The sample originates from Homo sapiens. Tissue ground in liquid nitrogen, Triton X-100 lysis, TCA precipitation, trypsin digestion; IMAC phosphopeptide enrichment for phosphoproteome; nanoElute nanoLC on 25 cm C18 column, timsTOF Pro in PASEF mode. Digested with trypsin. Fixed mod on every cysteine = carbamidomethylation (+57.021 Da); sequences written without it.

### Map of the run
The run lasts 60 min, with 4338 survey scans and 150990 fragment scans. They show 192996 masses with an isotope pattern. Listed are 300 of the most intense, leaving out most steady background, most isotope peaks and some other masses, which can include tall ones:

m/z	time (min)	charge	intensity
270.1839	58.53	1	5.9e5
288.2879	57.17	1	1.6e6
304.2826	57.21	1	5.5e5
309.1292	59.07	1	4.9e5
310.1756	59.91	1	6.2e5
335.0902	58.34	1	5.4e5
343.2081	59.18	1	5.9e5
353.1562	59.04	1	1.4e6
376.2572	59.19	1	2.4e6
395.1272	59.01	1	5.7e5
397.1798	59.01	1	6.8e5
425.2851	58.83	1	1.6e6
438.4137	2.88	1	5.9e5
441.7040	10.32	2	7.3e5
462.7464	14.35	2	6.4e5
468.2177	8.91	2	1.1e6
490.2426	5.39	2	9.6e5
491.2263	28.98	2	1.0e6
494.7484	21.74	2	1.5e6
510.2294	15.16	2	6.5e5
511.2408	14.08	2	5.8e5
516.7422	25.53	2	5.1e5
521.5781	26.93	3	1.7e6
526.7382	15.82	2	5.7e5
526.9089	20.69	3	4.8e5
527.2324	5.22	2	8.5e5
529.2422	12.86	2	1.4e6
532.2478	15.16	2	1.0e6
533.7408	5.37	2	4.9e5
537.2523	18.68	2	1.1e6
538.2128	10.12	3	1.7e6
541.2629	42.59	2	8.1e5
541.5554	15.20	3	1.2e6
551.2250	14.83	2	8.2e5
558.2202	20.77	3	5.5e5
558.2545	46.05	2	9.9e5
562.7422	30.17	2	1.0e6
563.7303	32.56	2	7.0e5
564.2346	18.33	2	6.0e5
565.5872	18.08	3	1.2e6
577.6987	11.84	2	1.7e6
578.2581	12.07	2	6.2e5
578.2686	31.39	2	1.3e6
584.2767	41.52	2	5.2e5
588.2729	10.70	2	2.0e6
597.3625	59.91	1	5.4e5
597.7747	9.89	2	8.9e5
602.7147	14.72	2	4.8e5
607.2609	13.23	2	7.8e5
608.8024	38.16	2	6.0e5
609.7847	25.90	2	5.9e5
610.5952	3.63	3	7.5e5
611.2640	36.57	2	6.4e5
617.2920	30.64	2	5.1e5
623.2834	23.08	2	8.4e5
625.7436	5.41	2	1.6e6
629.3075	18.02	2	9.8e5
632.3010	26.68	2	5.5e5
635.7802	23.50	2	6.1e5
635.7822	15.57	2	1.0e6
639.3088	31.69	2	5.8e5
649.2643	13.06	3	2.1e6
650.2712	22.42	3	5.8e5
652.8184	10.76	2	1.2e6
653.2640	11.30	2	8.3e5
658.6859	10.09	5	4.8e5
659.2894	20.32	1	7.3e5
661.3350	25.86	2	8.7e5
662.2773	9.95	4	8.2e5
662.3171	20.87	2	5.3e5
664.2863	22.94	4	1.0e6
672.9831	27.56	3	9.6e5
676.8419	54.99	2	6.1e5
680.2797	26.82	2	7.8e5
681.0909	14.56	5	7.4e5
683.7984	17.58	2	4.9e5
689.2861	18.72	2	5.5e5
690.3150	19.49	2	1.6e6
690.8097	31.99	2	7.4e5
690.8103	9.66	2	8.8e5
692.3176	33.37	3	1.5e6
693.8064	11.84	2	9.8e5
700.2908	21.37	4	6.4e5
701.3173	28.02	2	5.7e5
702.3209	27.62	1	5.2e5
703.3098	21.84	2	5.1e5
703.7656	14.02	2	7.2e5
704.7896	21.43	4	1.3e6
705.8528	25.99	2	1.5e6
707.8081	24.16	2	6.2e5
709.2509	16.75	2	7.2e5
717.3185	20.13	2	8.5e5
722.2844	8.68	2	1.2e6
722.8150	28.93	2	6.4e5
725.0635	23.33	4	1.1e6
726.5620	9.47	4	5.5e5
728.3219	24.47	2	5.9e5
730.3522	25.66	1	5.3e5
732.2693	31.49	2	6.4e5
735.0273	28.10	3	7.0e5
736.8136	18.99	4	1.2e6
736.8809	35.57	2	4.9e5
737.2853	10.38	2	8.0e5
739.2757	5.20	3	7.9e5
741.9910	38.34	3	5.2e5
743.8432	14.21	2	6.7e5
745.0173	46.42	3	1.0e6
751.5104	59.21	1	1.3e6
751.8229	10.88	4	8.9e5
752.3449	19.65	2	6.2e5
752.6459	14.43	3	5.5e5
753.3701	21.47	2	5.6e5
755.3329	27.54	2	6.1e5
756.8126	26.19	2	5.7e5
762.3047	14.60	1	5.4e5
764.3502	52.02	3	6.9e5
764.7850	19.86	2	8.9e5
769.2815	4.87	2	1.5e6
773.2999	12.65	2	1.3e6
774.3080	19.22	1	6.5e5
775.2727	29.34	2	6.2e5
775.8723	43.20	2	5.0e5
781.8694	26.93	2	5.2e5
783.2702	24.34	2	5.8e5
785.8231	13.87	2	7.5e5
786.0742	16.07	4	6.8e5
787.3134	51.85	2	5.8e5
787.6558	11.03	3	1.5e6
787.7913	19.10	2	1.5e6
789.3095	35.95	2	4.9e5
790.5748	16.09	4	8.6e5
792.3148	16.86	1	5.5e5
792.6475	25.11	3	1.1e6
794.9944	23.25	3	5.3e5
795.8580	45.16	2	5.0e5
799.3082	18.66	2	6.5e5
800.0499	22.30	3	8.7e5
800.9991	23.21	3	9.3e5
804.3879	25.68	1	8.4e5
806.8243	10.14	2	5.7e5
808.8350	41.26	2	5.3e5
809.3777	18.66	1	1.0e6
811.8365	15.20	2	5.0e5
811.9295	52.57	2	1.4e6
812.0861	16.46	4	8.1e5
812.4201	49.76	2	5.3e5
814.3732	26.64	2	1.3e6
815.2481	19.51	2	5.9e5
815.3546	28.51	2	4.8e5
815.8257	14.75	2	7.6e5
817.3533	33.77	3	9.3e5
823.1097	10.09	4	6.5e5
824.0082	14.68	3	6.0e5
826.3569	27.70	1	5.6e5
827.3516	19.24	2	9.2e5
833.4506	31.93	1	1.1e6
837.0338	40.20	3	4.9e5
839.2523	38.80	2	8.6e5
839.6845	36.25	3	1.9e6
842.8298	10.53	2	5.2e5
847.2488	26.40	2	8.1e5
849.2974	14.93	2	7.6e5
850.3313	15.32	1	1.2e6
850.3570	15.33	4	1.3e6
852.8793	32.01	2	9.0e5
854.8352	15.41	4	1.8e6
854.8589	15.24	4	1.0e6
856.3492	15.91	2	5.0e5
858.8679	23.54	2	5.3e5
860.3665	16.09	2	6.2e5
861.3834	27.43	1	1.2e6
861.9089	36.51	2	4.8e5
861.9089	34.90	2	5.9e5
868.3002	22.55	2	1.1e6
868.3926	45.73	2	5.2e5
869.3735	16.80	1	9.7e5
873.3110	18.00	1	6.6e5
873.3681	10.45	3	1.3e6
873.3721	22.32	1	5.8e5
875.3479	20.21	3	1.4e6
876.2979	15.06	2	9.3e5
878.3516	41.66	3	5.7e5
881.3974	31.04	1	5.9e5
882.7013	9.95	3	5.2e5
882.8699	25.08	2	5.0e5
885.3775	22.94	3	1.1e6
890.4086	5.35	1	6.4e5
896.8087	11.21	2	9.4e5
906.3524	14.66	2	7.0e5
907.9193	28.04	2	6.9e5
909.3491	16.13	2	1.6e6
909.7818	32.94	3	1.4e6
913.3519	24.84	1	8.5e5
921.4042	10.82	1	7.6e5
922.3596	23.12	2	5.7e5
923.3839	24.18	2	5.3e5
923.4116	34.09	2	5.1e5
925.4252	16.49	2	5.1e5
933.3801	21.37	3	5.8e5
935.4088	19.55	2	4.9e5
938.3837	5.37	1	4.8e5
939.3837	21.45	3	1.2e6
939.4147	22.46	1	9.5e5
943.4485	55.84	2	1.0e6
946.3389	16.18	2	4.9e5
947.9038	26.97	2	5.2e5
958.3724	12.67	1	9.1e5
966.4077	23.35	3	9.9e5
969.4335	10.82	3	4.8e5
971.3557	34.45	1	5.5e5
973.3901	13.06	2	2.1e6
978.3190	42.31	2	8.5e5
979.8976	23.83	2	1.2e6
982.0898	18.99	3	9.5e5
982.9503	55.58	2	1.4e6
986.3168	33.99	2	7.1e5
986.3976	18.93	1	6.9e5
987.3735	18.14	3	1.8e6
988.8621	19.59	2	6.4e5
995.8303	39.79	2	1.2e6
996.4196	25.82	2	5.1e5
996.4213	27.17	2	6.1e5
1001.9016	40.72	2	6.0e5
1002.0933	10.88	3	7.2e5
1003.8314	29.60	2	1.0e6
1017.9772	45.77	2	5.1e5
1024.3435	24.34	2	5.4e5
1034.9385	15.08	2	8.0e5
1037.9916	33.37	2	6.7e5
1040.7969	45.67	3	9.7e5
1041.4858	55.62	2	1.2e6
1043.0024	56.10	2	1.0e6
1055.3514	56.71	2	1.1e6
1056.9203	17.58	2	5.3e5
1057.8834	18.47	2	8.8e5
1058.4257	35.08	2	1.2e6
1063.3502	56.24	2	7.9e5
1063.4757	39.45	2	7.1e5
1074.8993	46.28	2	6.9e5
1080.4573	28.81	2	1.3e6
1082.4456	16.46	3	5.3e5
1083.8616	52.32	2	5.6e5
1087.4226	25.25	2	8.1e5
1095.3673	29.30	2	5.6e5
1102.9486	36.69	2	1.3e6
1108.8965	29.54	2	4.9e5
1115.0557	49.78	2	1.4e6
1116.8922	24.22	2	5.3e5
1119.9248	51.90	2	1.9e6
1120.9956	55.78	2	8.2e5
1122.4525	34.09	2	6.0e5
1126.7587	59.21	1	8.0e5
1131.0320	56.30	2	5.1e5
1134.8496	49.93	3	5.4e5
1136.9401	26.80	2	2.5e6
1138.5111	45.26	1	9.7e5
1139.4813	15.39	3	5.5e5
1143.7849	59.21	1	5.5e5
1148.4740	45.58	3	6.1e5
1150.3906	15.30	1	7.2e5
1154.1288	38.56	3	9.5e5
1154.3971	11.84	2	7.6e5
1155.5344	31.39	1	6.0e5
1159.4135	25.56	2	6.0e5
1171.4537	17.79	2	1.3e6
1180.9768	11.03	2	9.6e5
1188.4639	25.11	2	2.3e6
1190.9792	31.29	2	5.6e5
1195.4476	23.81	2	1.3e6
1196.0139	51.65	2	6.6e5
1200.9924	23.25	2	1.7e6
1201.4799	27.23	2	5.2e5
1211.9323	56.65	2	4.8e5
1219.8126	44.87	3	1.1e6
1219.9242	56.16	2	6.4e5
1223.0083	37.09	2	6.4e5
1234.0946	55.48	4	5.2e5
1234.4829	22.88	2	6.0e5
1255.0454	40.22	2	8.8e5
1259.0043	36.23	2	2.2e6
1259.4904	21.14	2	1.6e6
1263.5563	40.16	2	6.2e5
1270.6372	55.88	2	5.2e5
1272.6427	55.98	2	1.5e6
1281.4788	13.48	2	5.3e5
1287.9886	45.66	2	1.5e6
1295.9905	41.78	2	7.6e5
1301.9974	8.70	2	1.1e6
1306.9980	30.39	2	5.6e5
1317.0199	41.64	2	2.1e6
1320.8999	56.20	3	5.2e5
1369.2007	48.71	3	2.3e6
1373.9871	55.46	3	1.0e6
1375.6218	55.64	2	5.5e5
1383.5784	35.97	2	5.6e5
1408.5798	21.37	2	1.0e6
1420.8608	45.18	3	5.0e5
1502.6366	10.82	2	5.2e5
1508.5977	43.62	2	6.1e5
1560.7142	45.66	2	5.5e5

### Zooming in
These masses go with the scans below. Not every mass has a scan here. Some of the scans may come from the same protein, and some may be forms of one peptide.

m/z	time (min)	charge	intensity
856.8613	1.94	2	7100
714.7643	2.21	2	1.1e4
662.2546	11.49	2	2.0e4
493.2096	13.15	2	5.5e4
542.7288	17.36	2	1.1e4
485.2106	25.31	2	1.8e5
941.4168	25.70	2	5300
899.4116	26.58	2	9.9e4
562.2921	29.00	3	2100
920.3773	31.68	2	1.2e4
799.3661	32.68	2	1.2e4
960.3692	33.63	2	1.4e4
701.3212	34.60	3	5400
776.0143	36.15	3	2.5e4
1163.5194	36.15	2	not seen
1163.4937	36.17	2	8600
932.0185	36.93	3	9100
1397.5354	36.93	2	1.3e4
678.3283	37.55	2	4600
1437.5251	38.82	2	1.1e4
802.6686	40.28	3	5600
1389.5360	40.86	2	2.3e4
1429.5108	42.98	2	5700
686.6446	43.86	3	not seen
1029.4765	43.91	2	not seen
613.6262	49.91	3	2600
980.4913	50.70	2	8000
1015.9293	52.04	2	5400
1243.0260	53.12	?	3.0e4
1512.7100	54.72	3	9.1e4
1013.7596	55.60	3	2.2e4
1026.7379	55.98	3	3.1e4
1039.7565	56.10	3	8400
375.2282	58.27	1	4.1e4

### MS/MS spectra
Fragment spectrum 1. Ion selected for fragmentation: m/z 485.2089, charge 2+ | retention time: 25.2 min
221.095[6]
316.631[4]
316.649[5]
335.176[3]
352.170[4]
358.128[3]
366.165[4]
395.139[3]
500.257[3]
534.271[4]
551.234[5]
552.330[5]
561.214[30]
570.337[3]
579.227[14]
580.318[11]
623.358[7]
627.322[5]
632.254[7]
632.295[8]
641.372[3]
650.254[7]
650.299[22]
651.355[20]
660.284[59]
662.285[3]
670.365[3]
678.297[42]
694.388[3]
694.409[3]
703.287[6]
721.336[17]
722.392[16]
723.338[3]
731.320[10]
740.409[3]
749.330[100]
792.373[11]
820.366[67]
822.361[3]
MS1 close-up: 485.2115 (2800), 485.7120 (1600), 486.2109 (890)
Best match: ARS(ph)PSVAAM
Estimated confidence: confident, 99%
From: Isoform 2 of 3-mercaptopyruvate sulfurtransferase (MPST, P25325-2)
Fragment matches:
221.095 y2
366.165 b7-18(2+)
395.139 b3
551.234 a5
561.214 b5-18
579.227 b5
580.318 b6-98
650.299 a6
651.355 b7-98
660.284 b6-18
678.297 b6
721.336 a7
722.392 b8-98
731.320 b7-18
749.330 b7
792.373 a8
820.366 b8

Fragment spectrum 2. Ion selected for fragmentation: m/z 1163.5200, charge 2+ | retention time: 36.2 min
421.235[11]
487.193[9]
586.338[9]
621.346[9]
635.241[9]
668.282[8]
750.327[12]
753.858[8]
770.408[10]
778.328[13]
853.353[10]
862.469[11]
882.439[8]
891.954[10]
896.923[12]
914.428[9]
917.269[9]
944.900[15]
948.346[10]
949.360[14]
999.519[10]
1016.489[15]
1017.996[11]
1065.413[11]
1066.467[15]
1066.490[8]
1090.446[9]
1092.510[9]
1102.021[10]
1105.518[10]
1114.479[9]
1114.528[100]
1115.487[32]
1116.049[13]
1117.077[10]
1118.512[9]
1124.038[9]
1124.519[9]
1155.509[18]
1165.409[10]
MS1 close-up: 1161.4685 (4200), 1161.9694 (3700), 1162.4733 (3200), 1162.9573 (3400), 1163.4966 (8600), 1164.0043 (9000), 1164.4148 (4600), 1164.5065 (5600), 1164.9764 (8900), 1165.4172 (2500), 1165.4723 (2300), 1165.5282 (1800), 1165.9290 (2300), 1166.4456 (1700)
Best match: RKTS(ph)DANETEDHLESLICK
Estimated confidence: possible, 40%
Lower-ranked matches: RKT(ph)SDANETEDHLESLICK [unlikely, 15%]; something unlisted [possible, 45%]
From: Nuclear cap-binding protein subunit 1 (NCBP1, Q09161), if the peptide is right
Fragment matches (first sequence):
668.282 b5
853.353 b7
862.469 y7
944.900 b16-18(2+)
999.519 y8
1114.528 parent-98(2+)

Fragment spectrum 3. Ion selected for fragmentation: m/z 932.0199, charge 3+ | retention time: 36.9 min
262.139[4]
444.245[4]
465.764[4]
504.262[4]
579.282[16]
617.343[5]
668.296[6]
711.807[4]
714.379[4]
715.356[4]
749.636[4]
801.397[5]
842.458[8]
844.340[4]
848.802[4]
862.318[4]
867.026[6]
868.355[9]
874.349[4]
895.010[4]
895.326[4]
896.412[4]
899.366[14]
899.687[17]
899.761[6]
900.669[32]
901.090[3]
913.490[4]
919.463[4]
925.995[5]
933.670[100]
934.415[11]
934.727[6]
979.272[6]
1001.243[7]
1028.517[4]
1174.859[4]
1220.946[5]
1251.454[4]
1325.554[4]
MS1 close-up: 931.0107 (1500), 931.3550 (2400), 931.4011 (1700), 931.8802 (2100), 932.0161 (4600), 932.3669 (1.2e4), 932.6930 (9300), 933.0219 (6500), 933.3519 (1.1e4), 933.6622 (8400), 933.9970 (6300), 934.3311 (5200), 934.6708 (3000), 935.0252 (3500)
Best match: HIVNHDDVFEESEELS(ph)S(ph)DEEM(ox)K
Estimated confidence: possible, 45%
Lower-ranked matches: HIVNHDDVFEES(ph)EELS(ph)SDEEM(ox)K [unlikely, 5%]; HIVNHDDVFEES(ph)EELSS(ph)DEEM(ox)K [unlikely, 5%]; something unlisted [possible, 45%]
From: Erbin (ERBIN, Q96RT1), if the peptide is right
Fragment matches (first sequence):
668.296 b11(2+)
711.807 b12(2+)
899.366 parent-98(3+)
1001.243 y7

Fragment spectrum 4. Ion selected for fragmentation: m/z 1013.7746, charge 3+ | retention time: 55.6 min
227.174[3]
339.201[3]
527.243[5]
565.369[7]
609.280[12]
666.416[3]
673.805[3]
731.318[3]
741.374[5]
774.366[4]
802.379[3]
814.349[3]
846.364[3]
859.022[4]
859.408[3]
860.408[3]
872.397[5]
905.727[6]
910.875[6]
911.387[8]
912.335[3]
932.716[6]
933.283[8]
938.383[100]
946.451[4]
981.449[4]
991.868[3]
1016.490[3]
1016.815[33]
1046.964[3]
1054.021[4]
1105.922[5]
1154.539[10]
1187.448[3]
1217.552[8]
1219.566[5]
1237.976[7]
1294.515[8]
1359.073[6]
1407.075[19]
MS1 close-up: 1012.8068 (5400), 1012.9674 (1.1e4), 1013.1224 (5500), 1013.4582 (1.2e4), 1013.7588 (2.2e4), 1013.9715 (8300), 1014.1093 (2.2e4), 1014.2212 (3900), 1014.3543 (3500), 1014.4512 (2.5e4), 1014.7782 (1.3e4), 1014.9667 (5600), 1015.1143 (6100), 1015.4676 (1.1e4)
Best match: AIGSGESET(ph)PPSTPTAQEPSSSGGFEFFR selected as M+2
Estimated confidence: likely, 80%
Lower-ranked matches: something unlisted [unlikely, 20%]
From: Guanine nucleotide exchange factor subunit RIC1 (RIC1, Q4ADV7), if the peptide is right
Fragment matches:
609.280 y11(2+)
673.805 y12(2+)
731.318 b8
802.379 y6
814.349 b9-98
859.408 y7
860.408 y7 isotope
872.397 y16(2+)
912.335 b9
946.451 y8
1217.552 y11
1294.515 b13

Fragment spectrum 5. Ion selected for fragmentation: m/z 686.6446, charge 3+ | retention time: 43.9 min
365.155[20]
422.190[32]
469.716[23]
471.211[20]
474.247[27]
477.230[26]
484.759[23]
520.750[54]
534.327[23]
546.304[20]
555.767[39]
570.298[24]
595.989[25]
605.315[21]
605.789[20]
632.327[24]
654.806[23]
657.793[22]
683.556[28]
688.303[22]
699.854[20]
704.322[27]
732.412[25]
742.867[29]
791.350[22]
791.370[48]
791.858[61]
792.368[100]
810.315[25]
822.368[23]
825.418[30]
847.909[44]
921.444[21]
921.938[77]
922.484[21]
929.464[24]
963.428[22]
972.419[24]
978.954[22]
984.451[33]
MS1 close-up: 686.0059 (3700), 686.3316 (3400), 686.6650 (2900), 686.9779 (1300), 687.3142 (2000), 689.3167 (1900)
Best match: TDFLSQEGLEKS(ph)PEEIR
Estimated confidence: likely, 65%
Lower-ranked matches: something unlisted [unlikely, 35%]
From: Isoform 2 of 3-mercaptopyruvate sulfurtransferase (MPST, P25325-2) (or a close relative), if the peptide is right
Fragment matches:
469.716 y7(2+)
477.230 b4
570.298 y10-98(2+)
791.370 y13(2+)
847.909 y14(2+)
921.444 y15(2+)
978.954 y16(2+)

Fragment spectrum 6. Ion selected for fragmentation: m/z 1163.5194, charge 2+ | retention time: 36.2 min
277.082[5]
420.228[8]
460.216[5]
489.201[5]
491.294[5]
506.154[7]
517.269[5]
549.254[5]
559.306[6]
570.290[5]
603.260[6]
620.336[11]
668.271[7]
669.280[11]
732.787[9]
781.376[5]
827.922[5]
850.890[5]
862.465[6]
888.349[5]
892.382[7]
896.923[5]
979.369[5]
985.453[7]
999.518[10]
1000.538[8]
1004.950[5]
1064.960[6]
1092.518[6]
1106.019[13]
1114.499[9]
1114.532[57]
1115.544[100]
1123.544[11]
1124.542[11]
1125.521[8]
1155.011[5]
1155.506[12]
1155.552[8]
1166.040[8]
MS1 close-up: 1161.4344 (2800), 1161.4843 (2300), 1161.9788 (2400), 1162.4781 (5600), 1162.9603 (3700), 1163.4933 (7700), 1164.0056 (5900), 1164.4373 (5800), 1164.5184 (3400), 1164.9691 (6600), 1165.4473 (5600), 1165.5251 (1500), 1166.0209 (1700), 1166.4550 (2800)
Best match: RKTS(ph)DANETEDHLESLICK
Estimated confidence: possible, 60%
Lower-ranked matches: RKT(ph)SDANETEDHLESLICK [unlikely, 25%]
From: Nuclear cap-binding protein subunit 1 (NCBP1, Q09161)
Fragment matches (first sequence):
420.228 y3
570.290 b5-98
620.336 y5
668.271 b5
732.787 b12(2+)
862.465 y7
888.349 b15-18(2+)
985.453 b9-98
999.518 y8
1114.499 b10-98
1114.532 parent-98(2+)
1155.011 parent-17(2+)
1155.506 parent-17(2+) isotope

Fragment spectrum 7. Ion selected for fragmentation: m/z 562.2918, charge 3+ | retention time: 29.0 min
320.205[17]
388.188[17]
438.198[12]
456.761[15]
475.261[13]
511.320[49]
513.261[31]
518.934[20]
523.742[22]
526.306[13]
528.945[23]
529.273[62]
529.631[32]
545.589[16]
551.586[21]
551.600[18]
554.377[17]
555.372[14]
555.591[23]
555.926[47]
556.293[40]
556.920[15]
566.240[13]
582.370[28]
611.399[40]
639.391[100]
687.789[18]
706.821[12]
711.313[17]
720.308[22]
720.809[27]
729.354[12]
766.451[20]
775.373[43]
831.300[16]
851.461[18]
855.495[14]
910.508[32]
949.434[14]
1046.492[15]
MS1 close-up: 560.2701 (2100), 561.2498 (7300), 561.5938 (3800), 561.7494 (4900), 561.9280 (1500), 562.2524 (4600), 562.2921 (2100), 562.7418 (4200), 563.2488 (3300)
Best match: not identified

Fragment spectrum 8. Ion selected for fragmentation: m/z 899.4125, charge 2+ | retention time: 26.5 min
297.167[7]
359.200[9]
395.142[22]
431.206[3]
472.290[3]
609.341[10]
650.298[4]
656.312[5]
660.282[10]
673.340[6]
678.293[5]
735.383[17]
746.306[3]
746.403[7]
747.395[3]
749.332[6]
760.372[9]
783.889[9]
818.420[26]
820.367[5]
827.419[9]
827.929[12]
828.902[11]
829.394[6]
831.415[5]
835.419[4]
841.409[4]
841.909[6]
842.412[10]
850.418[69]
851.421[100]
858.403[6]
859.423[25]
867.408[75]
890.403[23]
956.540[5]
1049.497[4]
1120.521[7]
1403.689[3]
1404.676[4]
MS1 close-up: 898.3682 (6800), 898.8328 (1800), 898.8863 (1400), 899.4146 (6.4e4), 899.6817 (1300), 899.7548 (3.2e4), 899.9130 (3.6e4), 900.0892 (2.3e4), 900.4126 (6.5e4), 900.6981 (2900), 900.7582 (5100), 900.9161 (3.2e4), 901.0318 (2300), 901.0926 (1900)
Relative to scan 1, this peptide measures about 828.41 Da heavier. The peaks in common include scan 1's b3, b6, b7 and b8.
Best match: ARS(ph)PSVAAM(ox)ASPQLCR
Estimated confidence: probable, 90%
From: Isoform 2 of 3-mercaptopyruvate sulfurtransferase (MPST, P25325-2)
Fragment matches:
297.167 b3-98
395.142 b3
431.206 y3-17
650.298 a6
656.312 y5-17
660.282 b6-18
673.340 y5
678.293 b6
749.332 b7
760.372 y6
820.367 b8
831.415 y7
850.418 parent-98(2+)
867.408 parent-64(2+)
890.403 parent-18(2+)
1120.521 y10
1403.689 y13

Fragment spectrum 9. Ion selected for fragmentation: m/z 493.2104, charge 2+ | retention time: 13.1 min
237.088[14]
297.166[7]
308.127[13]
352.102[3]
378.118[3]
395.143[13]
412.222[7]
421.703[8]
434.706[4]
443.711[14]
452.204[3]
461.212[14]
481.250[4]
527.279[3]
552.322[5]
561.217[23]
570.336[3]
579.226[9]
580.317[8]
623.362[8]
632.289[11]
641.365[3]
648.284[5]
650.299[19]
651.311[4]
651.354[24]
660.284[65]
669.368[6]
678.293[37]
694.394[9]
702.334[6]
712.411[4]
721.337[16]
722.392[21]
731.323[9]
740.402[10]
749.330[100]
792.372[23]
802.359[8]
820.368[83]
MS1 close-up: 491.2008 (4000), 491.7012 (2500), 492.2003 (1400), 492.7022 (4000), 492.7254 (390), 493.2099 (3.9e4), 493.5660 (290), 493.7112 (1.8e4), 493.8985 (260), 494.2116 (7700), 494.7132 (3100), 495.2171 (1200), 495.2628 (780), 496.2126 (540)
Against scan 1, the neutral mass is about 16.00 Da heavier. Recurring here: that scan's b3, b5, b6, b7 and b8.
Best match: ARS(ph)PSVAAM(ox)
Estimated confidence: confident, 99%
From: Isoform 2 of 3-mercaptopyruvate sulfurtransferase (MPST, P25325-2)
Fragment matches:
237.088 y2
297.166 b3-98
308.127 y3
378.118 b3-17
395.143 b3
461.212 parent-64(2+)
481.250 b5-98
527.279 y6-64
561.217 b5-18
579.226 b5
580.317 b6-98
650.299 a6
651.354 b7-98
660.284 b6-18
678.293 b6
721.337 a7
722.392 b8-98
731.323 b7-18
749.330 b7
792.372 a8
802.359 b8-18
820.368 b8

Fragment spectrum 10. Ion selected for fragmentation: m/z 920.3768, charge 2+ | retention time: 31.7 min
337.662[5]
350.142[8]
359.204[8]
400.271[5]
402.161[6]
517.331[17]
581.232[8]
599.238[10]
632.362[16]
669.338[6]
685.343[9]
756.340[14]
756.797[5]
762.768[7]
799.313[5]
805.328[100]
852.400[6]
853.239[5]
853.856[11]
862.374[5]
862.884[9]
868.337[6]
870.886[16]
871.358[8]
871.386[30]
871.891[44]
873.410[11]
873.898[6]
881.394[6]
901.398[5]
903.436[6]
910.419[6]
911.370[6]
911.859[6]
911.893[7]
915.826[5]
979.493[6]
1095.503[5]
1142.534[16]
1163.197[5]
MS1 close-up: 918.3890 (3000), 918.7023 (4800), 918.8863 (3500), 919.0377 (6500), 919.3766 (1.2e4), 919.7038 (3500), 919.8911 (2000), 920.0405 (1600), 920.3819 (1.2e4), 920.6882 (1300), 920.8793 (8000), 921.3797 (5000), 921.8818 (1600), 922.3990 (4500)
Best match: TEPHDS(ph)DCSVDLGISK
Estimated confidence: possible, 60%
Lower-ranked matches: TEPHDSDCS(ph)VDLGISK [unlikely, 25%]
From: Erbin (ERBIN, Q96RT1)
Fragment matches (first sequence):
517.331 y5
632.362 y6
756.340 y14-98(2+)
756.797 y13(2+)
805.328 y14(2+)
871.386 parent-98(2+)
871.891 parent-98(2+) isotope
911.370 parent-18(2+)
911.859 parent-17(2+)

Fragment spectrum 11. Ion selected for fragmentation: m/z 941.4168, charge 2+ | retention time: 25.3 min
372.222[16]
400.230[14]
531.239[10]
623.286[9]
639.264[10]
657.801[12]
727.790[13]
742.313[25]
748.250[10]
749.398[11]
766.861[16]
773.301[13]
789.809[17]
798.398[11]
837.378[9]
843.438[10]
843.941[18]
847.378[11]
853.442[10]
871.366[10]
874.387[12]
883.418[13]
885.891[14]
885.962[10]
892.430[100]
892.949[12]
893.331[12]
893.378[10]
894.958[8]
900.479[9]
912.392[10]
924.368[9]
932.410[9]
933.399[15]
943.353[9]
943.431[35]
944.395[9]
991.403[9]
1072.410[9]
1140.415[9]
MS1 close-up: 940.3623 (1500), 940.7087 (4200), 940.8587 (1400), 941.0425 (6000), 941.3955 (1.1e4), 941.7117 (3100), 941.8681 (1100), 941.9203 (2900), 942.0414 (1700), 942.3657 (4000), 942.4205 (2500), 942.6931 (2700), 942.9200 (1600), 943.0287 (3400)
Best match: no reliable match

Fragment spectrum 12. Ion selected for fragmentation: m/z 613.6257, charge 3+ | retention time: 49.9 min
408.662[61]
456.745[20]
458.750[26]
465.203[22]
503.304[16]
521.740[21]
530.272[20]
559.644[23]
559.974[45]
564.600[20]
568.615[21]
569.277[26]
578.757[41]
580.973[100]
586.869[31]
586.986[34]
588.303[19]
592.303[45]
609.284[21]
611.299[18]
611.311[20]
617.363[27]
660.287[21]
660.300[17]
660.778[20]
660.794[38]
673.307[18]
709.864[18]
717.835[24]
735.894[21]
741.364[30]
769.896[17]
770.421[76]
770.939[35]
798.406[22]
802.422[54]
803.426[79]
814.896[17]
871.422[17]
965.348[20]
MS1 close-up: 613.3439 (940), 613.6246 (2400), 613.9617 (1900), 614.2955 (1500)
Best match: HPS(ph)REQLIDYLM(ox)LK
Estimated confidence: probable, 90%
From: Erbin (ERBIN, Q96RT1)
Fragment matches:
578.757 b9(2+)
580.973 parent-98(3+)
592.303 parent-64(3+)
611.299 b10-98(2+)
660.287 b10(2+)
741.364 b12-98(2+)
798.406 y6
802.422 y13-98(2+)

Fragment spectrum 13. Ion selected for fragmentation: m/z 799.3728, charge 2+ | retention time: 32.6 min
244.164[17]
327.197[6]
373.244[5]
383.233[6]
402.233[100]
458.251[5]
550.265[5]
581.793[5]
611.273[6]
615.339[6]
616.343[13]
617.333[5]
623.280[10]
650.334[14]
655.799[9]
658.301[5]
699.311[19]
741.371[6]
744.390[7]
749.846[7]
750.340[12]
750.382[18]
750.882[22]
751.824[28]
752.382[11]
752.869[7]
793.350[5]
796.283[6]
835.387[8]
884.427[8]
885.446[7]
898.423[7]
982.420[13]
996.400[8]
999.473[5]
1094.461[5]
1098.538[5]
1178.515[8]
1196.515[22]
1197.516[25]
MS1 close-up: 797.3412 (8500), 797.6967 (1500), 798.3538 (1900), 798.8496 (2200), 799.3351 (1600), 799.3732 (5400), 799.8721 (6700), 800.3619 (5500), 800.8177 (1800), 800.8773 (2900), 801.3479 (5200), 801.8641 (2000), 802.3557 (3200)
Best match: SISLSQS(ph)AENVPASK
Estimated confidence: confident, 98%
From: Guanine nucleotide exchange factor subunit RIC1 (RIC1, Q4ADV7)
Fragment matches:
383.233 b4-18
402.233 y4
550.265 y11-98(2+)
615.339 y6
650.334 y13-98(2+)
655.799 y12(2+)
699.311 y13(2+)
744.390 y7
750.382 parent-98(2+)
750.882 parent-98(2+) isotope
885.446 b9-98
982.420 y9
999.473 b10-98
1098.538 b11-98
1178.515 b11-18
1196.515 b11
1197.516 y11

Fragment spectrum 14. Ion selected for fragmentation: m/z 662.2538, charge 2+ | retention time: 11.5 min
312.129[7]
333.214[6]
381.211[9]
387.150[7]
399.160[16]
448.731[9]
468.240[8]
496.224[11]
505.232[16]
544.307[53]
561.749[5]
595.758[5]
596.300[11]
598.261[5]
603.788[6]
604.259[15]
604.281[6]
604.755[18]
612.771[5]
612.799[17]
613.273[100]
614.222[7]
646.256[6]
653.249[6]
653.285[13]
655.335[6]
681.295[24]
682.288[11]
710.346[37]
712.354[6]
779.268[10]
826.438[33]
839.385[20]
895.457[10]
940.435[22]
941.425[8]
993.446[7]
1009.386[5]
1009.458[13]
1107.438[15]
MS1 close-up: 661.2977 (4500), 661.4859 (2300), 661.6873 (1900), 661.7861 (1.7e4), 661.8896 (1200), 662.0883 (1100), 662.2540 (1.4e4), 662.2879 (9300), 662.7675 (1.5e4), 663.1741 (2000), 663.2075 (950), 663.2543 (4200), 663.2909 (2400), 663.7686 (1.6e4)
Best match: SES(ph)TENQSYAK
Estimated confidence: confident, 98%
From: Erbin (ERBIN, Q96RT1)
Fragment matches:
381.211 y3
387.150 b4-98
468.240 y4
505.232 y9-98(2+)
596.300 y5
613.273 parent-98(2+)
653.249 parent-18(2+)
710.346 y6
839.385 y7
940.435 y8
1009.458 y9-98
1107.438 y9

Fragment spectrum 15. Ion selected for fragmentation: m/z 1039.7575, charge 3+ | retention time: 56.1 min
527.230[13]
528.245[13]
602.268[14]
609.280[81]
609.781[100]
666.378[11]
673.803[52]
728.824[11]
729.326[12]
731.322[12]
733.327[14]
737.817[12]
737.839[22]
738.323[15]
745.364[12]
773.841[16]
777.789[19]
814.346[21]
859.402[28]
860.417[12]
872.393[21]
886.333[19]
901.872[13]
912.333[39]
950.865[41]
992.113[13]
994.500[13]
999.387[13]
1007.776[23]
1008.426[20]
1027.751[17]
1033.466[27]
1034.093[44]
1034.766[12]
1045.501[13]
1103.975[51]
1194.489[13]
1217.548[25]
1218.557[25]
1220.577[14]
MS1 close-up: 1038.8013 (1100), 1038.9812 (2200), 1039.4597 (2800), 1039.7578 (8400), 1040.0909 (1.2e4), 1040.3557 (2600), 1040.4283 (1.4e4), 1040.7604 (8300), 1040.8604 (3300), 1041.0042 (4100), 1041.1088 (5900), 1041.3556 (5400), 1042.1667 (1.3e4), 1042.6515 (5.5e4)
Best match: AIGSGESET(ph)PPST(ph)PTAQEPSSSGGFEFFR
Estimated confidence: unlikely, 30%
Lower-ranked matches: AIGSGESET(ph)PPS(ph)TPTAQEPSSSGGFEFFR [unlikely, 20%]; AIGSGES(ph)ETPPST(ph)PTAQEPSSSGGFEFFR [unlikely, 10%]; AIGS(ph)GESETPPST(ph)PTAQEPSSSGGFEFFR [unlikely, 10%]; something unlisted [unlikely, 30%]
From: Guanine nucleotide exchange factor subunit RIC1 (RIC1, Q4ADV7), if the peptide is right
Fragment matches (first sequence):
602.268 b7
609.280 y11(2+)
609.781 y11(2+) isotope
673.803 y12(2+)
728.824 y13-18(2+)
729.326 y13-17(2+)
731.322 b8
737.839 y13(2+)
745.364 y5
814.346 b9-98
859.402 y7
872.393 y16(2+)
912.333 b9
1033.466 y9
1034.093 parent-17(3+)
1217.548 y11
1218.557 y11 isotope

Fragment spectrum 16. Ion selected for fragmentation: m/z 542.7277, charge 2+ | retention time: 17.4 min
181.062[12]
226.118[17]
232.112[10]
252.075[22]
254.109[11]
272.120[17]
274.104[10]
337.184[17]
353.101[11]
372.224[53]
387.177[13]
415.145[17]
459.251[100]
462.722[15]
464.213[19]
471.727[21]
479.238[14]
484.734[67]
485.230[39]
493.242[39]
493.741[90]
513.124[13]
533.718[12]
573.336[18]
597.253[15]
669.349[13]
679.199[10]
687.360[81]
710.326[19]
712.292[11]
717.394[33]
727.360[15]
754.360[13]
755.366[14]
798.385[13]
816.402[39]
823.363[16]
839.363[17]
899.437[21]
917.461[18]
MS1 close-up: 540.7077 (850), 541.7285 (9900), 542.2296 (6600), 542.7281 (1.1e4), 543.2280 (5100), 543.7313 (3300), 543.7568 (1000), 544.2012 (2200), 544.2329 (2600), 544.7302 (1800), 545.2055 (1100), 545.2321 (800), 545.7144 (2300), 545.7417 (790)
Best match: S(ph)TEDLSPQK
Estimated confidence: probable, 90%
Lower-ranked matches: ST(ph)EDLSPQK [unlikely, 5%]
From: Erbin (ERBIN, Q96RT1)
Fragment matches (first sequence):
226.118 int PQ
372.224 y3
415.145 b4-98
459.251 y4
493.741 parent-98(2+)
513.124 b4
533.718 parent-18(2+)
669.349 y6-18
687.360 y6
798.385 y7-18
816.402 y7
899.437 y8-18
917.461 y8

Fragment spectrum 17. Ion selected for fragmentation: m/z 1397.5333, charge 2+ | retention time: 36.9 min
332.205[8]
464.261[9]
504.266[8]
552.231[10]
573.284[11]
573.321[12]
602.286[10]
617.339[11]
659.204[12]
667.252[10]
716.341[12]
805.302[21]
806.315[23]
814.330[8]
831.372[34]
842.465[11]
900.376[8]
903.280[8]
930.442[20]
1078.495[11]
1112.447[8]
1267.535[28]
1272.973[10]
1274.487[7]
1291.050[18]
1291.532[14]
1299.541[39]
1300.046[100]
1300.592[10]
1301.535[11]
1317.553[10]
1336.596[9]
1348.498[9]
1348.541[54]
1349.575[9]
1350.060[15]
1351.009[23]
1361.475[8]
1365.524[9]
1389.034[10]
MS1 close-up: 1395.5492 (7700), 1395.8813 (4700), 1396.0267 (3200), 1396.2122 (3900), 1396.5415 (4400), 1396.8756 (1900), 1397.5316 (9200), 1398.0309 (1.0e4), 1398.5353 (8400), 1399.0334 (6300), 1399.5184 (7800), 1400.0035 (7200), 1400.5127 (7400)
Best match: HIVNHDDVFEESEELS(ph)S(ph)DEEM(ox)K
Estimated confidence: possible, 55%
Lower-ranked matches: HIVNHDDVFEES(ph)EELSS(ph)DEEM(ox)K [unlikely, 20%]; HIVNHDDVFEES(ph)EELS(ph)SDEEM(ox)K [unlikely, 10%]
From: Erbin (ERBIN, Q96RT1)
Fragment matches (first sequence):
332.205 b3-18
464.261 b4
552.231 y4
667.252 y5
716.341 b6
831.372 b7
903.280 y7-98
930.442 b8
1348.541 parent-98(2+)
1361.475 y11-98
1365.524 parent-64(2+)

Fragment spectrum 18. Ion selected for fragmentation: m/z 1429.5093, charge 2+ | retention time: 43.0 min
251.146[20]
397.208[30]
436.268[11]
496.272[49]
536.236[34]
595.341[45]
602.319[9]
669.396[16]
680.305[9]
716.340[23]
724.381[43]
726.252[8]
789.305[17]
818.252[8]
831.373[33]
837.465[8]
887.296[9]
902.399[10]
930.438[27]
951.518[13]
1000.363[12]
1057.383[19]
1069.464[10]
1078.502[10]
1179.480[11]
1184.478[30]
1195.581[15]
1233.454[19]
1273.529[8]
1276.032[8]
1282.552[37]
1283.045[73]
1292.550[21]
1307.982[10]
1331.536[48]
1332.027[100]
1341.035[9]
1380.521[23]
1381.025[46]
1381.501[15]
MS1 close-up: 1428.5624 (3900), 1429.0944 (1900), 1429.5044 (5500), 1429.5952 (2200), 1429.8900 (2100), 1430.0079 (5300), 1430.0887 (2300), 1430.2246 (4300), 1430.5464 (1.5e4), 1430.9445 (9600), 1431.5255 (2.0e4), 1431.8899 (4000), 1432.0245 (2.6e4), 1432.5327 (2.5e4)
Best match: HIVNHDDVFEES(ph)EELS(ph)S(ph)DEEMK
Estimated confidence: likely, 75%
Lower-ranked matches: something unlisted [unlikely, 25%]
From: Erbin (ERBIN, Q96RT1), if the peptide is right
Fragment matches:
251.146 b2
536.236 y4
716.340 b6
818.252 y6
831.373 b7
887.296 y7-98
930.438 b8
1000.363 y8-98
1380.521 parent-98(2+)
1381.025 parent-98(2+) isotope

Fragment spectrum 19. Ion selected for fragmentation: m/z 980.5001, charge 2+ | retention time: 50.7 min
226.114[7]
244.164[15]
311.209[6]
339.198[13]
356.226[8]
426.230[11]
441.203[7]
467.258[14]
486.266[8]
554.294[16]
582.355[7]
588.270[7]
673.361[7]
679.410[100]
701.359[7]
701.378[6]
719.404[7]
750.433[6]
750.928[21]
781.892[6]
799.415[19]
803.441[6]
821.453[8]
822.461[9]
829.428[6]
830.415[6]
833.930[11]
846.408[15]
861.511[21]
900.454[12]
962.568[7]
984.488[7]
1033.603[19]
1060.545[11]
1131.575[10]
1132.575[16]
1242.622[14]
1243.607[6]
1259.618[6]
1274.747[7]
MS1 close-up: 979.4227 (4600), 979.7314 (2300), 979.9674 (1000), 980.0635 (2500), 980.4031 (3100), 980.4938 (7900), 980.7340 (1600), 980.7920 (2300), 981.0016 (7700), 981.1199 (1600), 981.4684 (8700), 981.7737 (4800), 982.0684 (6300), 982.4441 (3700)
Best match: FQSPQIQATIS(ph)PPLQPK
Estimated confidence: confident, 99%
From: ATP-dependent RNA helicase DHX29 (DHX29, Q7Z478)
Fragment matches:
244.164 y2
426.230 int SPQI
467.258 int PQIQ
582.355 y5
588.270 b5
673.361 a6
679.410 y6
701.359 b6
750.433 y14-98(2+)
799.415 y14(2+)
833.930 y15-18(2+)
846.408 y7
861.511 y8-98
900.454 b8
962.568 y9-98
1033.603 y10-98
1060.545 y9
1131.575 y10
1274.747 y12-98

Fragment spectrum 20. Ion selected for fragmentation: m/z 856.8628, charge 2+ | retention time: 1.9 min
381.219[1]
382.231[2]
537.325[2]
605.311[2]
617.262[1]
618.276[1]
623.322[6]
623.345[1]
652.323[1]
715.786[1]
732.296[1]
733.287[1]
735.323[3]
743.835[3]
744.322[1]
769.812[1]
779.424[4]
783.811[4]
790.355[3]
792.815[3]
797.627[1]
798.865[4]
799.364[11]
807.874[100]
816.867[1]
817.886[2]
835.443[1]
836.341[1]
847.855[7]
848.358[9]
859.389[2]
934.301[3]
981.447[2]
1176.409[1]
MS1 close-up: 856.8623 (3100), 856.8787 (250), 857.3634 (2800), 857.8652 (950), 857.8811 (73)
Best match: RRHS(ph)DENDGGQPHK
Estimated confidence: likely, 80%
Lower-ranked matches: RHS(ph)DENDGGQPHKR [unlikely, 5%]
From: Nuclear cap-binding protein subunit 1 (NCBP1, Q09161), if the peptide is right
Fragment matches (first sequence):
381.219 y3
617.262 b4
623.322 y6
732.296 b5
769.812 y13-18(2+)
783.811 b13(2+)
807.874 parent-98(2+)
847.855 parent-18(2+)
848.358 parent-17(2+)
981.447 y9

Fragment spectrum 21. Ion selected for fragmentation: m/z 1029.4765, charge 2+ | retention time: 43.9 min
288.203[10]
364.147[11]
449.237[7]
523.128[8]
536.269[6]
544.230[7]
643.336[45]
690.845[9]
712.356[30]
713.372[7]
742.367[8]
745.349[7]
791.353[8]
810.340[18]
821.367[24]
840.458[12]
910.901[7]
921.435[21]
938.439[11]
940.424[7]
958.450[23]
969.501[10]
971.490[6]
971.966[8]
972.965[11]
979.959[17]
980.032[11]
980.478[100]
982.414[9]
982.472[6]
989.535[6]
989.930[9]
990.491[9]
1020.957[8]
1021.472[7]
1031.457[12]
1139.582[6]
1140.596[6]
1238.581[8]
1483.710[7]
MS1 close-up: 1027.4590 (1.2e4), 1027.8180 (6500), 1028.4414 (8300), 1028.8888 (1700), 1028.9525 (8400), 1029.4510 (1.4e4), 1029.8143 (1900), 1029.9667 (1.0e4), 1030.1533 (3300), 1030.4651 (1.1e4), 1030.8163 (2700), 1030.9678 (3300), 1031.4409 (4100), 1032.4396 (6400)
Best match: TDFLSQEGLEKS(ph)PEEIR
Estimated confidence: confident, 99%
From: Isoform 2 of 3-mercaptopyruvate sulfurtransferase (MPST, P25325-2) (or a close relative)
Fragment matches:
288.203 y2
364.147 b3
643.336 y5
712.356 y6-98
742.367 y13-98(2+)
791.353 y13(2+)
810.340 y6
821.367 b7
840.458 y7-98
921.435 y15(2+)
938.439 y7
969.501 y8-98
980.478 parent-98(2+)
1020.957 parent-17(2+)
1483.710 y13-98

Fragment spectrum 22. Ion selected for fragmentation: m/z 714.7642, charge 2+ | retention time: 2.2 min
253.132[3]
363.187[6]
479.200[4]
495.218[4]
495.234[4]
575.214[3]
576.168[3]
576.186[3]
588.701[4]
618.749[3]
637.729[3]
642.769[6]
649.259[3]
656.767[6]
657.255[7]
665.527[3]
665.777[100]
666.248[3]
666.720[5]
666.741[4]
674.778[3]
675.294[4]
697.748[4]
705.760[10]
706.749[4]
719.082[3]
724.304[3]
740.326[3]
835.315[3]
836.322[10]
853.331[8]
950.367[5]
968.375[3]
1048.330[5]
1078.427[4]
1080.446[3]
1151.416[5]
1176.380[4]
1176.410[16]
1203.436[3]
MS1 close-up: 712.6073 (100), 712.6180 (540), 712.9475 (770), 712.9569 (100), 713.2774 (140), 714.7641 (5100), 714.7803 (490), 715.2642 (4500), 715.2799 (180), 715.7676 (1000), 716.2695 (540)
Best match: RHS(ph)DENDGGQPH
Estimated confidence: confident, 99%
From: Nuclear cap-binding protein subunit 1 (NCBP1, Q09161)
Fragment matches:
253.132 y2
363.187 b3-98
495.234 y5
576.186 b4
588.701 b10(2+)
665.777 parent-98(2+)
705.760 parent-18(2+)
724.304 y7
836.322 b7-98
853.331 y8
950.367 b9-98
968.375 y9
1048.330 b9
1078.427 b10-98
1176.410 b10

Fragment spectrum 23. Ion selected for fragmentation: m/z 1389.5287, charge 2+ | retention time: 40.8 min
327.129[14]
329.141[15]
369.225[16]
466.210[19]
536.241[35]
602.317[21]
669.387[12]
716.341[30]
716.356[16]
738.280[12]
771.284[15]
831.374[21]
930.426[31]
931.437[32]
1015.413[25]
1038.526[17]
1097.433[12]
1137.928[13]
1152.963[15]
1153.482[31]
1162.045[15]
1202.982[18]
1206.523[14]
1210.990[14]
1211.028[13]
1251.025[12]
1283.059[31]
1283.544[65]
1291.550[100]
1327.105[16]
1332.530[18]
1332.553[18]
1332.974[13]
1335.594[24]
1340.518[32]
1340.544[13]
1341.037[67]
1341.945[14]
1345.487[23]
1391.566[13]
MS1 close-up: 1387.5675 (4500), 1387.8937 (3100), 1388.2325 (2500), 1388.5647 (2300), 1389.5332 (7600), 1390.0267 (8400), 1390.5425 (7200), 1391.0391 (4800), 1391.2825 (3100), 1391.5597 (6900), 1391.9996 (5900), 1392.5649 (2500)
Best match: HIVNHDDVFEESEELS(ph)S(ph)DEEMK
Estimated confidence: possible, 40%
Lower-ranked matches: HIVNHDDVFEES(ph)EELSS(ph)DEEMK [unlikely, 25%]; HIVNHDDVFEES(ph)EELS(ph)SDEEMK [unlikely, 20%]
From: Erbin (ERBIN, Q96RT1)
Fragment matches (first sequence):
536.241 y4
716.341 b6
831.374 b7
930.426 b8
931.437 b8 isotope
1015.413 b17-98(2+)
1335.594 b11
1340.544 parent-98(2+)
1345.487 y11-98

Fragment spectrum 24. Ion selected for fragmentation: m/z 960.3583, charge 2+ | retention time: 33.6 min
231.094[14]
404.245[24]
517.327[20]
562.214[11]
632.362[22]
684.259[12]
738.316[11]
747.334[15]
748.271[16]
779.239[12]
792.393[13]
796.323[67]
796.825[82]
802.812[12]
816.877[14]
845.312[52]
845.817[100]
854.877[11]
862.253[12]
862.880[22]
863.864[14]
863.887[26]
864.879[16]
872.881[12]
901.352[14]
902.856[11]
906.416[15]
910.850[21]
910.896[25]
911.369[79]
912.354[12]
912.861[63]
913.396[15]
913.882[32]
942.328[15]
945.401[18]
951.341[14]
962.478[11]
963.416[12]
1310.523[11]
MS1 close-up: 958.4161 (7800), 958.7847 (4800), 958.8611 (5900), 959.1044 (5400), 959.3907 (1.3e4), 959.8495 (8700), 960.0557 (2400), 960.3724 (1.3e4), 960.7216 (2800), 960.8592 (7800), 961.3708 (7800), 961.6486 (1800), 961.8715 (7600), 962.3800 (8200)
Best match: TEPHDS(ph)DCS(ph)VDLGISK
Estimated confidence: probable, 90%
From: Erbin (ERBIN, Q96RT1)
Fragment matches:
231.094 b2
404.245 y4
517.327 y5
562.214 b5-18
632.362 y6
796.323 y14-98(2+)
796.825 y14-98(2+) isotope
845.312 y14(2+)
845.817 y14(2+) isotope
862.253 b7
911.369 parent-98(2+)
951.341 parent-18(2+)

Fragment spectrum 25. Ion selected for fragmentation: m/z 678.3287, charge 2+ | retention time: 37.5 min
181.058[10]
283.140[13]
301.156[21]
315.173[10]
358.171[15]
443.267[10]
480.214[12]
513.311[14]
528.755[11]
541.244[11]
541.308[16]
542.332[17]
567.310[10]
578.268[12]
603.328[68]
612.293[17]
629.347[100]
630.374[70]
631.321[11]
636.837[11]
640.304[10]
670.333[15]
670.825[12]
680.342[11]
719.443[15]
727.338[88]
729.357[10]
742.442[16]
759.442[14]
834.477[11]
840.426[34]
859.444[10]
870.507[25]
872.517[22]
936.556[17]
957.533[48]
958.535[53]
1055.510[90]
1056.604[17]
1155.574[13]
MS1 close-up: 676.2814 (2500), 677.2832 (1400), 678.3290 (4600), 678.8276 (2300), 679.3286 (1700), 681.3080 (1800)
Best match: NSVSQISVLS(ph)GGK
Estimated confidence: confident, 99%
From: Actin-related protein 2/3 complex subunit 1B (ARPC1B, O15143)
Fragment matches:
283.140 b3-18
301.156 b3
443.267 y5-98
541.244 y5
542.332 y6-98
612.293 b6-17
629.347 parent-98(2+)
640.304 y6
727.338 y7
742.442 y8-98
840.426 y8
870.507 y9-98
957.533 y10-98
958.535 y10-98 isotope
1055.510 y10
1056.604 y11-98

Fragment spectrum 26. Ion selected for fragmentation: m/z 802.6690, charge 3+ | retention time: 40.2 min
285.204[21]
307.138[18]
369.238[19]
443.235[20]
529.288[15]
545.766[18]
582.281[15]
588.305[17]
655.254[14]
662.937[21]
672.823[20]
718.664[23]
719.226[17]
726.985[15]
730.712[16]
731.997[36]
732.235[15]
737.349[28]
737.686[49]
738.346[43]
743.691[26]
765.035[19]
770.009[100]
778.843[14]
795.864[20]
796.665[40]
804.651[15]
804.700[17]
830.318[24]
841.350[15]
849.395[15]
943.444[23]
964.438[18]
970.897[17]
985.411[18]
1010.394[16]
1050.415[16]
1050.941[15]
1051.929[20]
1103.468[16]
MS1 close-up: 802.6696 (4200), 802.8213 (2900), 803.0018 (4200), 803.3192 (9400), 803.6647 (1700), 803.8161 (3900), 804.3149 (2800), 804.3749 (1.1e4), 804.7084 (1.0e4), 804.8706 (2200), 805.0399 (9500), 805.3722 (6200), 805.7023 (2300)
Best match: RKT(ph)S(ph)DANETEDHLESLICK
Estimated confidence: likely, 65%
Lower-ranked matches: RKTS(ph)DANET(ph)EDHLESLICK [unlikely, 10%]; RKTSDANET(ph)EDHLES(ph)LICK [unlikely, 10%]; RKT(ph)SDANET(ph)EDHLESLICK [unlikely, 5%]; something unlisted [unlikely, 10%]
From: Nuclear cap-binding protein subunit 1 (NCBP1, Q09161)
Fragment matches (first sequence):
285.204 b2
307.138 y2
655.254 b11-98(2+)
672.823 y11(2+)
737.349 y12(2+)
770.009 parent-98(3+)
796.665 parent-18(3+)
970.897 y16(2+)

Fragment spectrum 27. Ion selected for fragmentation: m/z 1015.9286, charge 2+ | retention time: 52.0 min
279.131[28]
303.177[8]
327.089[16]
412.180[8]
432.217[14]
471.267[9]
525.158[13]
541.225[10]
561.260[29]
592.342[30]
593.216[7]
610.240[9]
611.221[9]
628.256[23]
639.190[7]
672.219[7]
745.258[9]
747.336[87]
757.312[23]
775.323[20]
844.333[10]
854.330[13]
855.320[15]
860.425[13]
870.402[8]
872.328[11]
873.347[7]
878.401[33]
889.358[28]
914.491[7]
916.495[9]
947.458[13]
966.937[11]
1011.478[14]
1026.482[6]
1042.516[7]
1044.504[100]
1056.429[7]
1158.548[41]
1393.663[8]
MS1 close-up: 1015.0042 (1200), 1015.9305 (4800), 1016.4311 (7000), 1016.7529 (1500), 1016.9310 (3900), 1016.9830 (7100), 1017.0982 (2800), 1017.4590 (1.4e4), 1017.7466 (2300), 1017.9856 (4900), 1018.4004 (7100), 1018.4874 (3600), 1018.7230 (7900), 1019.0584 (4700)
Best match: IS(ph)DNESFNPSLWEEQR
Estimated confidence: probable, 85%
Lower-ranked matches: ISDNES(ph)FNPSLWEEQR [unlikely, 15%]
From: Erbin (ERBIN, Q96RT1)
Fragment matches (first sequence):
303.177 y2
412.180 b4-98
432.217 y3
541.225 b5-98
561.260 y4
628.256 b6-98
639.190 b5
747.336 y5
775.323 b7-98
860.425 y6
889.358 b8-98
947.458 y7
966.937 parent-98(2+)
1026.482 y8-18
1044.504 y8
1158.548 y9

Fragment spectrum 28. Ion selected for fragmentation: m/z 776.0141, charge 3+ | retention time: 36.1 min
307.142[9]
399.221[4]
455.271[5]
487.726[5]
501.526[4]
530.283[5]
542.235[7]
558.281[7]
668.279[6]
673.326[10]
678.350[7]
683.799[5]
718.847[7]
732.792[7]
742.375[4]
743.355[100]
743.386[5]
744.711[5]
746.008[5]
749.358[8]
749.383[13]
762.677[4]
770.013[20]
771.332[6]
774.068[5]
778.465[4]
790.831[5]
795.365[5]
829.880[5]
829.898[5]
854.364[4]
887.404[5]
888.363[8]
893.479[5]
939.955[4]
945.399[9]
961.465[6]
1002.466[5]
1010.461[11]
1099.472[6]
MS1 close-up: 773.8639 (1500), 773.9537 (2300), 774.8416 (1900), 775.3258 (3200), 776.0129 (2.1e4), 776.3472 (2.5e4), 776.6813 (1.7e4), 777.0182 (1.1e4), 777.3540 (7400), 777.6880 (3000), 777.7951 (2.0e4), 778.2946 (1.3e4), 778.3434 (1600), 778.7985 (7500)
Best match: RKTS(ph)DANETEDHLESLICK
Estimated confidence: likely, 65%
Lower-ranked matches: RKT(ph)SDANETEDHLESLICK [unlikely, 25%]
From: Nuclear cap-binding protein subunit 1 (NCBP1, Q09161)
Fragment matches (first sequence):
307.142 y2
455.271 b4-98
542.235 b9(2+)
668.279 b5
683.799 b12-98(2+)
732.792 b12(2+)
743.355 parent-98(3+)
749.383 y6
770.013 parent-18(3+)
829.880 y14(2+)
887.404 y15(2+)
888.363 b15-18(2+)
945.399 b16-17(2+)
961.465 b17-98(2+)
1010.461 b17(2+)

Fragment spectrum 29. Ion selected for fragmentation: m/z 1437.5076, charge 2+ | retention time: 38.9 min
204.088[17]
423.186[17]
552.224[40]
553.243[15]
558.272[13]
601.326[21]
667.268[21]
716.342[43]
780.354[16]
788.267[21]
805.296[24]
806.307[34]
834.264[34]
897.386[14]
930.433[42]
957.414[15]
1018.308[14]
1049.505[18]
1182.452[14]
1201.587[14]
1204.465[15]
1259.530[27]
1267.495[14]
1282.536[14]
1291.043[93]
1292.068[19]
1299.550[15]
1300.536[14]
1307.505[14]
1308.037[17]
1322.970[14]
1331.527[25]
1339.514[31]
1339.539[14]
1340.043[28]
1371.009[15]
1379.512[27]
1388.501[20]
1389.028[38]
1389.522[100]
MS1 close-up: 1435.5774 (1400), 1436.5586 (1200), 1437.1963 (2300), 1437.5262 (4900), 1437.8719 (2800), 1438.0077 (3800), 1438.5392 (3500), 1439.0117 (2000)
Best match: HIVNHDDVFEES(ph)EELS(ph)S(ph)DEEM(ox)K
Estimated confidence: likely, 70%
Lower-ranked matches: something unlisted [unlikely, 30%]
From: Erbin (ERBIN, Q96RT1), if the peptide is right
Fragment matches:
423.186 y3
552.224 y4
601.326 b5
667.268 y5
716.342 b6
834.264 y6
930.433 b8
1388.501 parent-98(2+)

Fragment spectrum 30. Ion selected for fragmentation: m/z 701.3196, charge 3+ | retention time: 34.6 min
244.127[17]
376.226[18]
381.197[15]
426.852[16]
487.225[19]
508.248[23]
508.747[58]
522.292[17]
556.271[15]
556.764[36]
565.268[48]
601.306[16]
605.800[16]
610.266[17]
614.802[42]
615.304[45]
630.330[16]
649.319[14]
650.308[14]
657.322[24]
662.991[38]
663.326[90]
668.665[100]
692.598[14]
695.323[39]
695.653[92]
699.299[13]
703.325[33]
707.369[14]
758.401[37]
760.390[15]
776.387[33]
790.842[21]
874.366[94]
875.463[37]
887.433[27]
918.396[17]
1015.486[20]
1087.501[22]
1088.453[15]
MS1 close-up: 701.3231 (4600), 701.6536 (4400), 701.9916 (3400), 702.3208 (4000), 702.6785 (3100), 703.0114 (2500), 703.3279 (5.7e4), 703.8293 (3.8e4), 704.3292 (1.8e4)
Best match: ELHHLQEQNVS(ph)NAFLDK
Estimated confidence: confident, 99%
From: Ceruloplasmin (CP, P00450)
Fragment matches:
244.127 y2-18
487.225 y8(2+)
508.248 b8(2+)
522.292 y4
556.271 b9-18(2+)
556.764 b9-17(2+)
565.268 b9(2+)
605.800 b10-18(2+)
614.802 b10(2+)
615.304 b10(2+) isotope
630.330 b5
649.319 b11-98(2+)
668.665 parent-98(3+)
695.323 parent-18(3+)
695.653 parent-17(3+)
707.369 y6
758.401 b6
776.387 y7-98
790.842 b13(2+)
874.366 y7
875.463 y8-98
887.433 b7
1015.486 b8
1087.501 y9

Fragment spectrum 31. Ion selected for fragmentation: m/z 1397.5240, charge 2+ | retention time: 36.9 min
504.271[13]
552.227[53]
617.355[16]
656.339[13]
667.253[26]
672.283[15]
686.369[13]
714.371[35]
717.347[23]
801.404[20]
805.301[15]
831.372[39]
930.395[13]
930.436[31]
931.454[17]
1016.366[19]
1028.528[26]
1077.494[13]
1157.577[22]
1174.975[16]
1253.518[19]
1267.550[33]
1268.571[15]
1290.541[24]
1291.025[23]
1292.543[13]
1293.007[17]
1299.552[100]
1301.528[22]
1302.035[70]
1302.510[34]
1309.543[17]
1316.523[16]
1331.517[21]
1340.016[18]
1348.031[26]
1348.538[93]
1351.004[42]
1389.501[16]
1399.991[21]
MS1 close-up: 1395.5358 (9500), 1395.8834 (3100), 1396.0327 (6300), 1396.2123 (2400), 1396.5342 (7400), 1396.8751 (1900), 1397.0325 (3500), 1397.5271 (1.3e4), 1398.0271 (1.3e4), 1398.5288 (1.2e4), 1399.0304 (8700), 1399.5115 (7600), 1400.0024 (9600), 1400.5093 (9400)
Best match: HIVNHDDVFEES(ph)EELS(ph)SDEEM(ox)K
Estimated confidence: unlikely, 25%
Lower-ranked matches: HIVNHDDVFEES(ph)EELSS(ph)DEEM(ox)K [unlikely, 20%]; HIVNHDDVFEESEELS(ph)S(ph)DEEM(ox)K [unlikely, 15%]; something unlisted [possible, 40%]
From: Erbin (ERBIN, Q96RT1), if the peptide is right
Fragment matches (first sequence):
552.227 y4
667.253 y5
831.372 b7
930.436 b8
1016.366 y8-18
1077.494 b9
1348.538 parent-98(2+)

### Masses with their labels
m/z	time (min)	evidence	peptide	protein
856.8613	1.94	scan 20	RRHS(ph)DENDGGQPHK (uncertain)	NCBP1, if the peptide is right
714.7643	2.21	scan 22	RHS(ph)DENDGGQPH	NCBP1
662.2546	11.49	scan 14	SES(ph)TENQSYAK	ERBIN
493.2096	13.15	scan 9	ARS(ph)PSVAAM(ox)	MPST
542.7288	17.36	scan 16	S(ph)TEDLSPQK (site uncertain)	ERBIN
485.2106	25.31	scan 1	ARS(ph)PSVAAM	MPST
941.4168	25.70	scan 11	unlabelled	-
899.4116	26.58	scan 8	ARS(ph)PSVAAM(ox)ASPQLCR	MPST
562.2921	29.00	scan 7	unlabelled	-
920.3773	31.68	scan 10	TEPHDS(ph)DCSVDLGISK (site uncertain)	ERBIN
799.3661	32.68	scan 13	SISLSQS(ph)AENVPASK	RIC1
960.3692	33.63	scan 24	TEPHDS(ph)DCS(ph)VDLGISK	ERBIN
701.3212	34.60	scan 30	ELHHLQEQNVS(ph)NAFLDK	CP
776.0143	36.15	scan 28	RKTS(ph)DANETEDHLESLICK (site uncertain)	NCBP1
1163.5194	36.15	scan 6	RKTS(ph)DANETEDHLESLICK (site uncertain)	NCBP1
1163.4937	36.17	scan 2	RKTS(ph)DANETEDHLESLICK (only a guess)	NCBP1, if the peptide is right
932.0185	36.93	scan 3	HIVNHDDVFEESEELS(ph)S(ph)DEEM(ox)K (only a guess)	ERBIN, if the peptide is right
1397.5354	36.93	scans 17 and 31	HIVNHDDVFEESEELS(ph)S(ph)DEEM(ox)K (site uncertain)	ERBIN
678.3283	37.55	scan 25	NSVSQISVLS(ph)GGK	ARPC1B
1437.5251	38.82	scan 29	HIVNHDDVFEES(ph)EELS(ph)S(ph)DEEM(ox)K (uncertain)	ERBIN, if the peptide is right
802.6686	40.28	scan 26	RKT(ph)S(ph)DANETEDHLESLICK (site uncertain)	NCBP1
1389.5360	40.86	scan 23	HIVNHDDVFEESEELS(ph)S(ph)DEEMK (site uncertain)	ERBIN
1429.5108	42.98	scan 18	HIVNHDDVFEES(ph)EELS(ph)S(ph)DEEMK (uncertain)	ERBIN, if the peptide is right
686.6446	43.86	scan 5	TDFLSQEGLEKS(ph)PEEIR (uncertain)	MPST (or a close relative), if the peptide is right
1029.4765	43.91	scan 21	TDFLSQEGLEKS(ph)PEEIR	MPST (or a close relative)
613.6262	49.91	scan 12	HPS(ph)REQLIDYLM(ox)LK	ERBIN
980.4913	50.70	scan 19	FQSPQIQATIS(ph)PPLQPK	DHX29
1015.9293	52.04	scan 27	IS(ph)DNESFNPSLWEEQR (site uncertain)	ERBIN
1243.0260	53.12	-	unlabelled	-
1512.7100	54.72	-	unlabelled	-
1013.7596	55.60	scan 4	AIGSGESET(ph)PPSTPTAQEPSSSGGFEFFR selected as M+2 (uncertain)	RIC1, if the peptide is right
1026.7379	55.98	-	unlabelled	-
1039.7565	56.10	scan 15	AIGSGESET(ph)PPST(ph)PTAQEPSSSGGFEFFR (only a guess)	RIC1, if the peptide is right
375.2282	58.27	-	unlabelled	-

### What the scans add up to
- Scans 1, 8, 9 and 21: 3 peptides of Isoform 2 of 3-mercaptopyruvate sulfurtransferase (MPST, P25325-2). These scans cover residues 13-28 and 234-250 of its 317 residues. 1 of the peptides could also come from a close relative. Scan 5 may belong here too.
- Scans 6, 22, 26 and 28: 2 peptides of Nuclear cap-binding protein subunit 1 (NCBP1, Q09161). These scans cover residues 5-16 and 19-37 of its 790 residues. Scans 2 and 20 may belong here too.
- Scans 10, 12, 14, 16, 17, 23, 24 and 27: 6 peptides of Erbin (ERBIN, Q96RT1). These scans cover residues 439-454, 587-608, 836-860, 1013-1023 and 1284-1297 of its 1412 residues. Scans 3, 18, 29 and 31 may belong here too.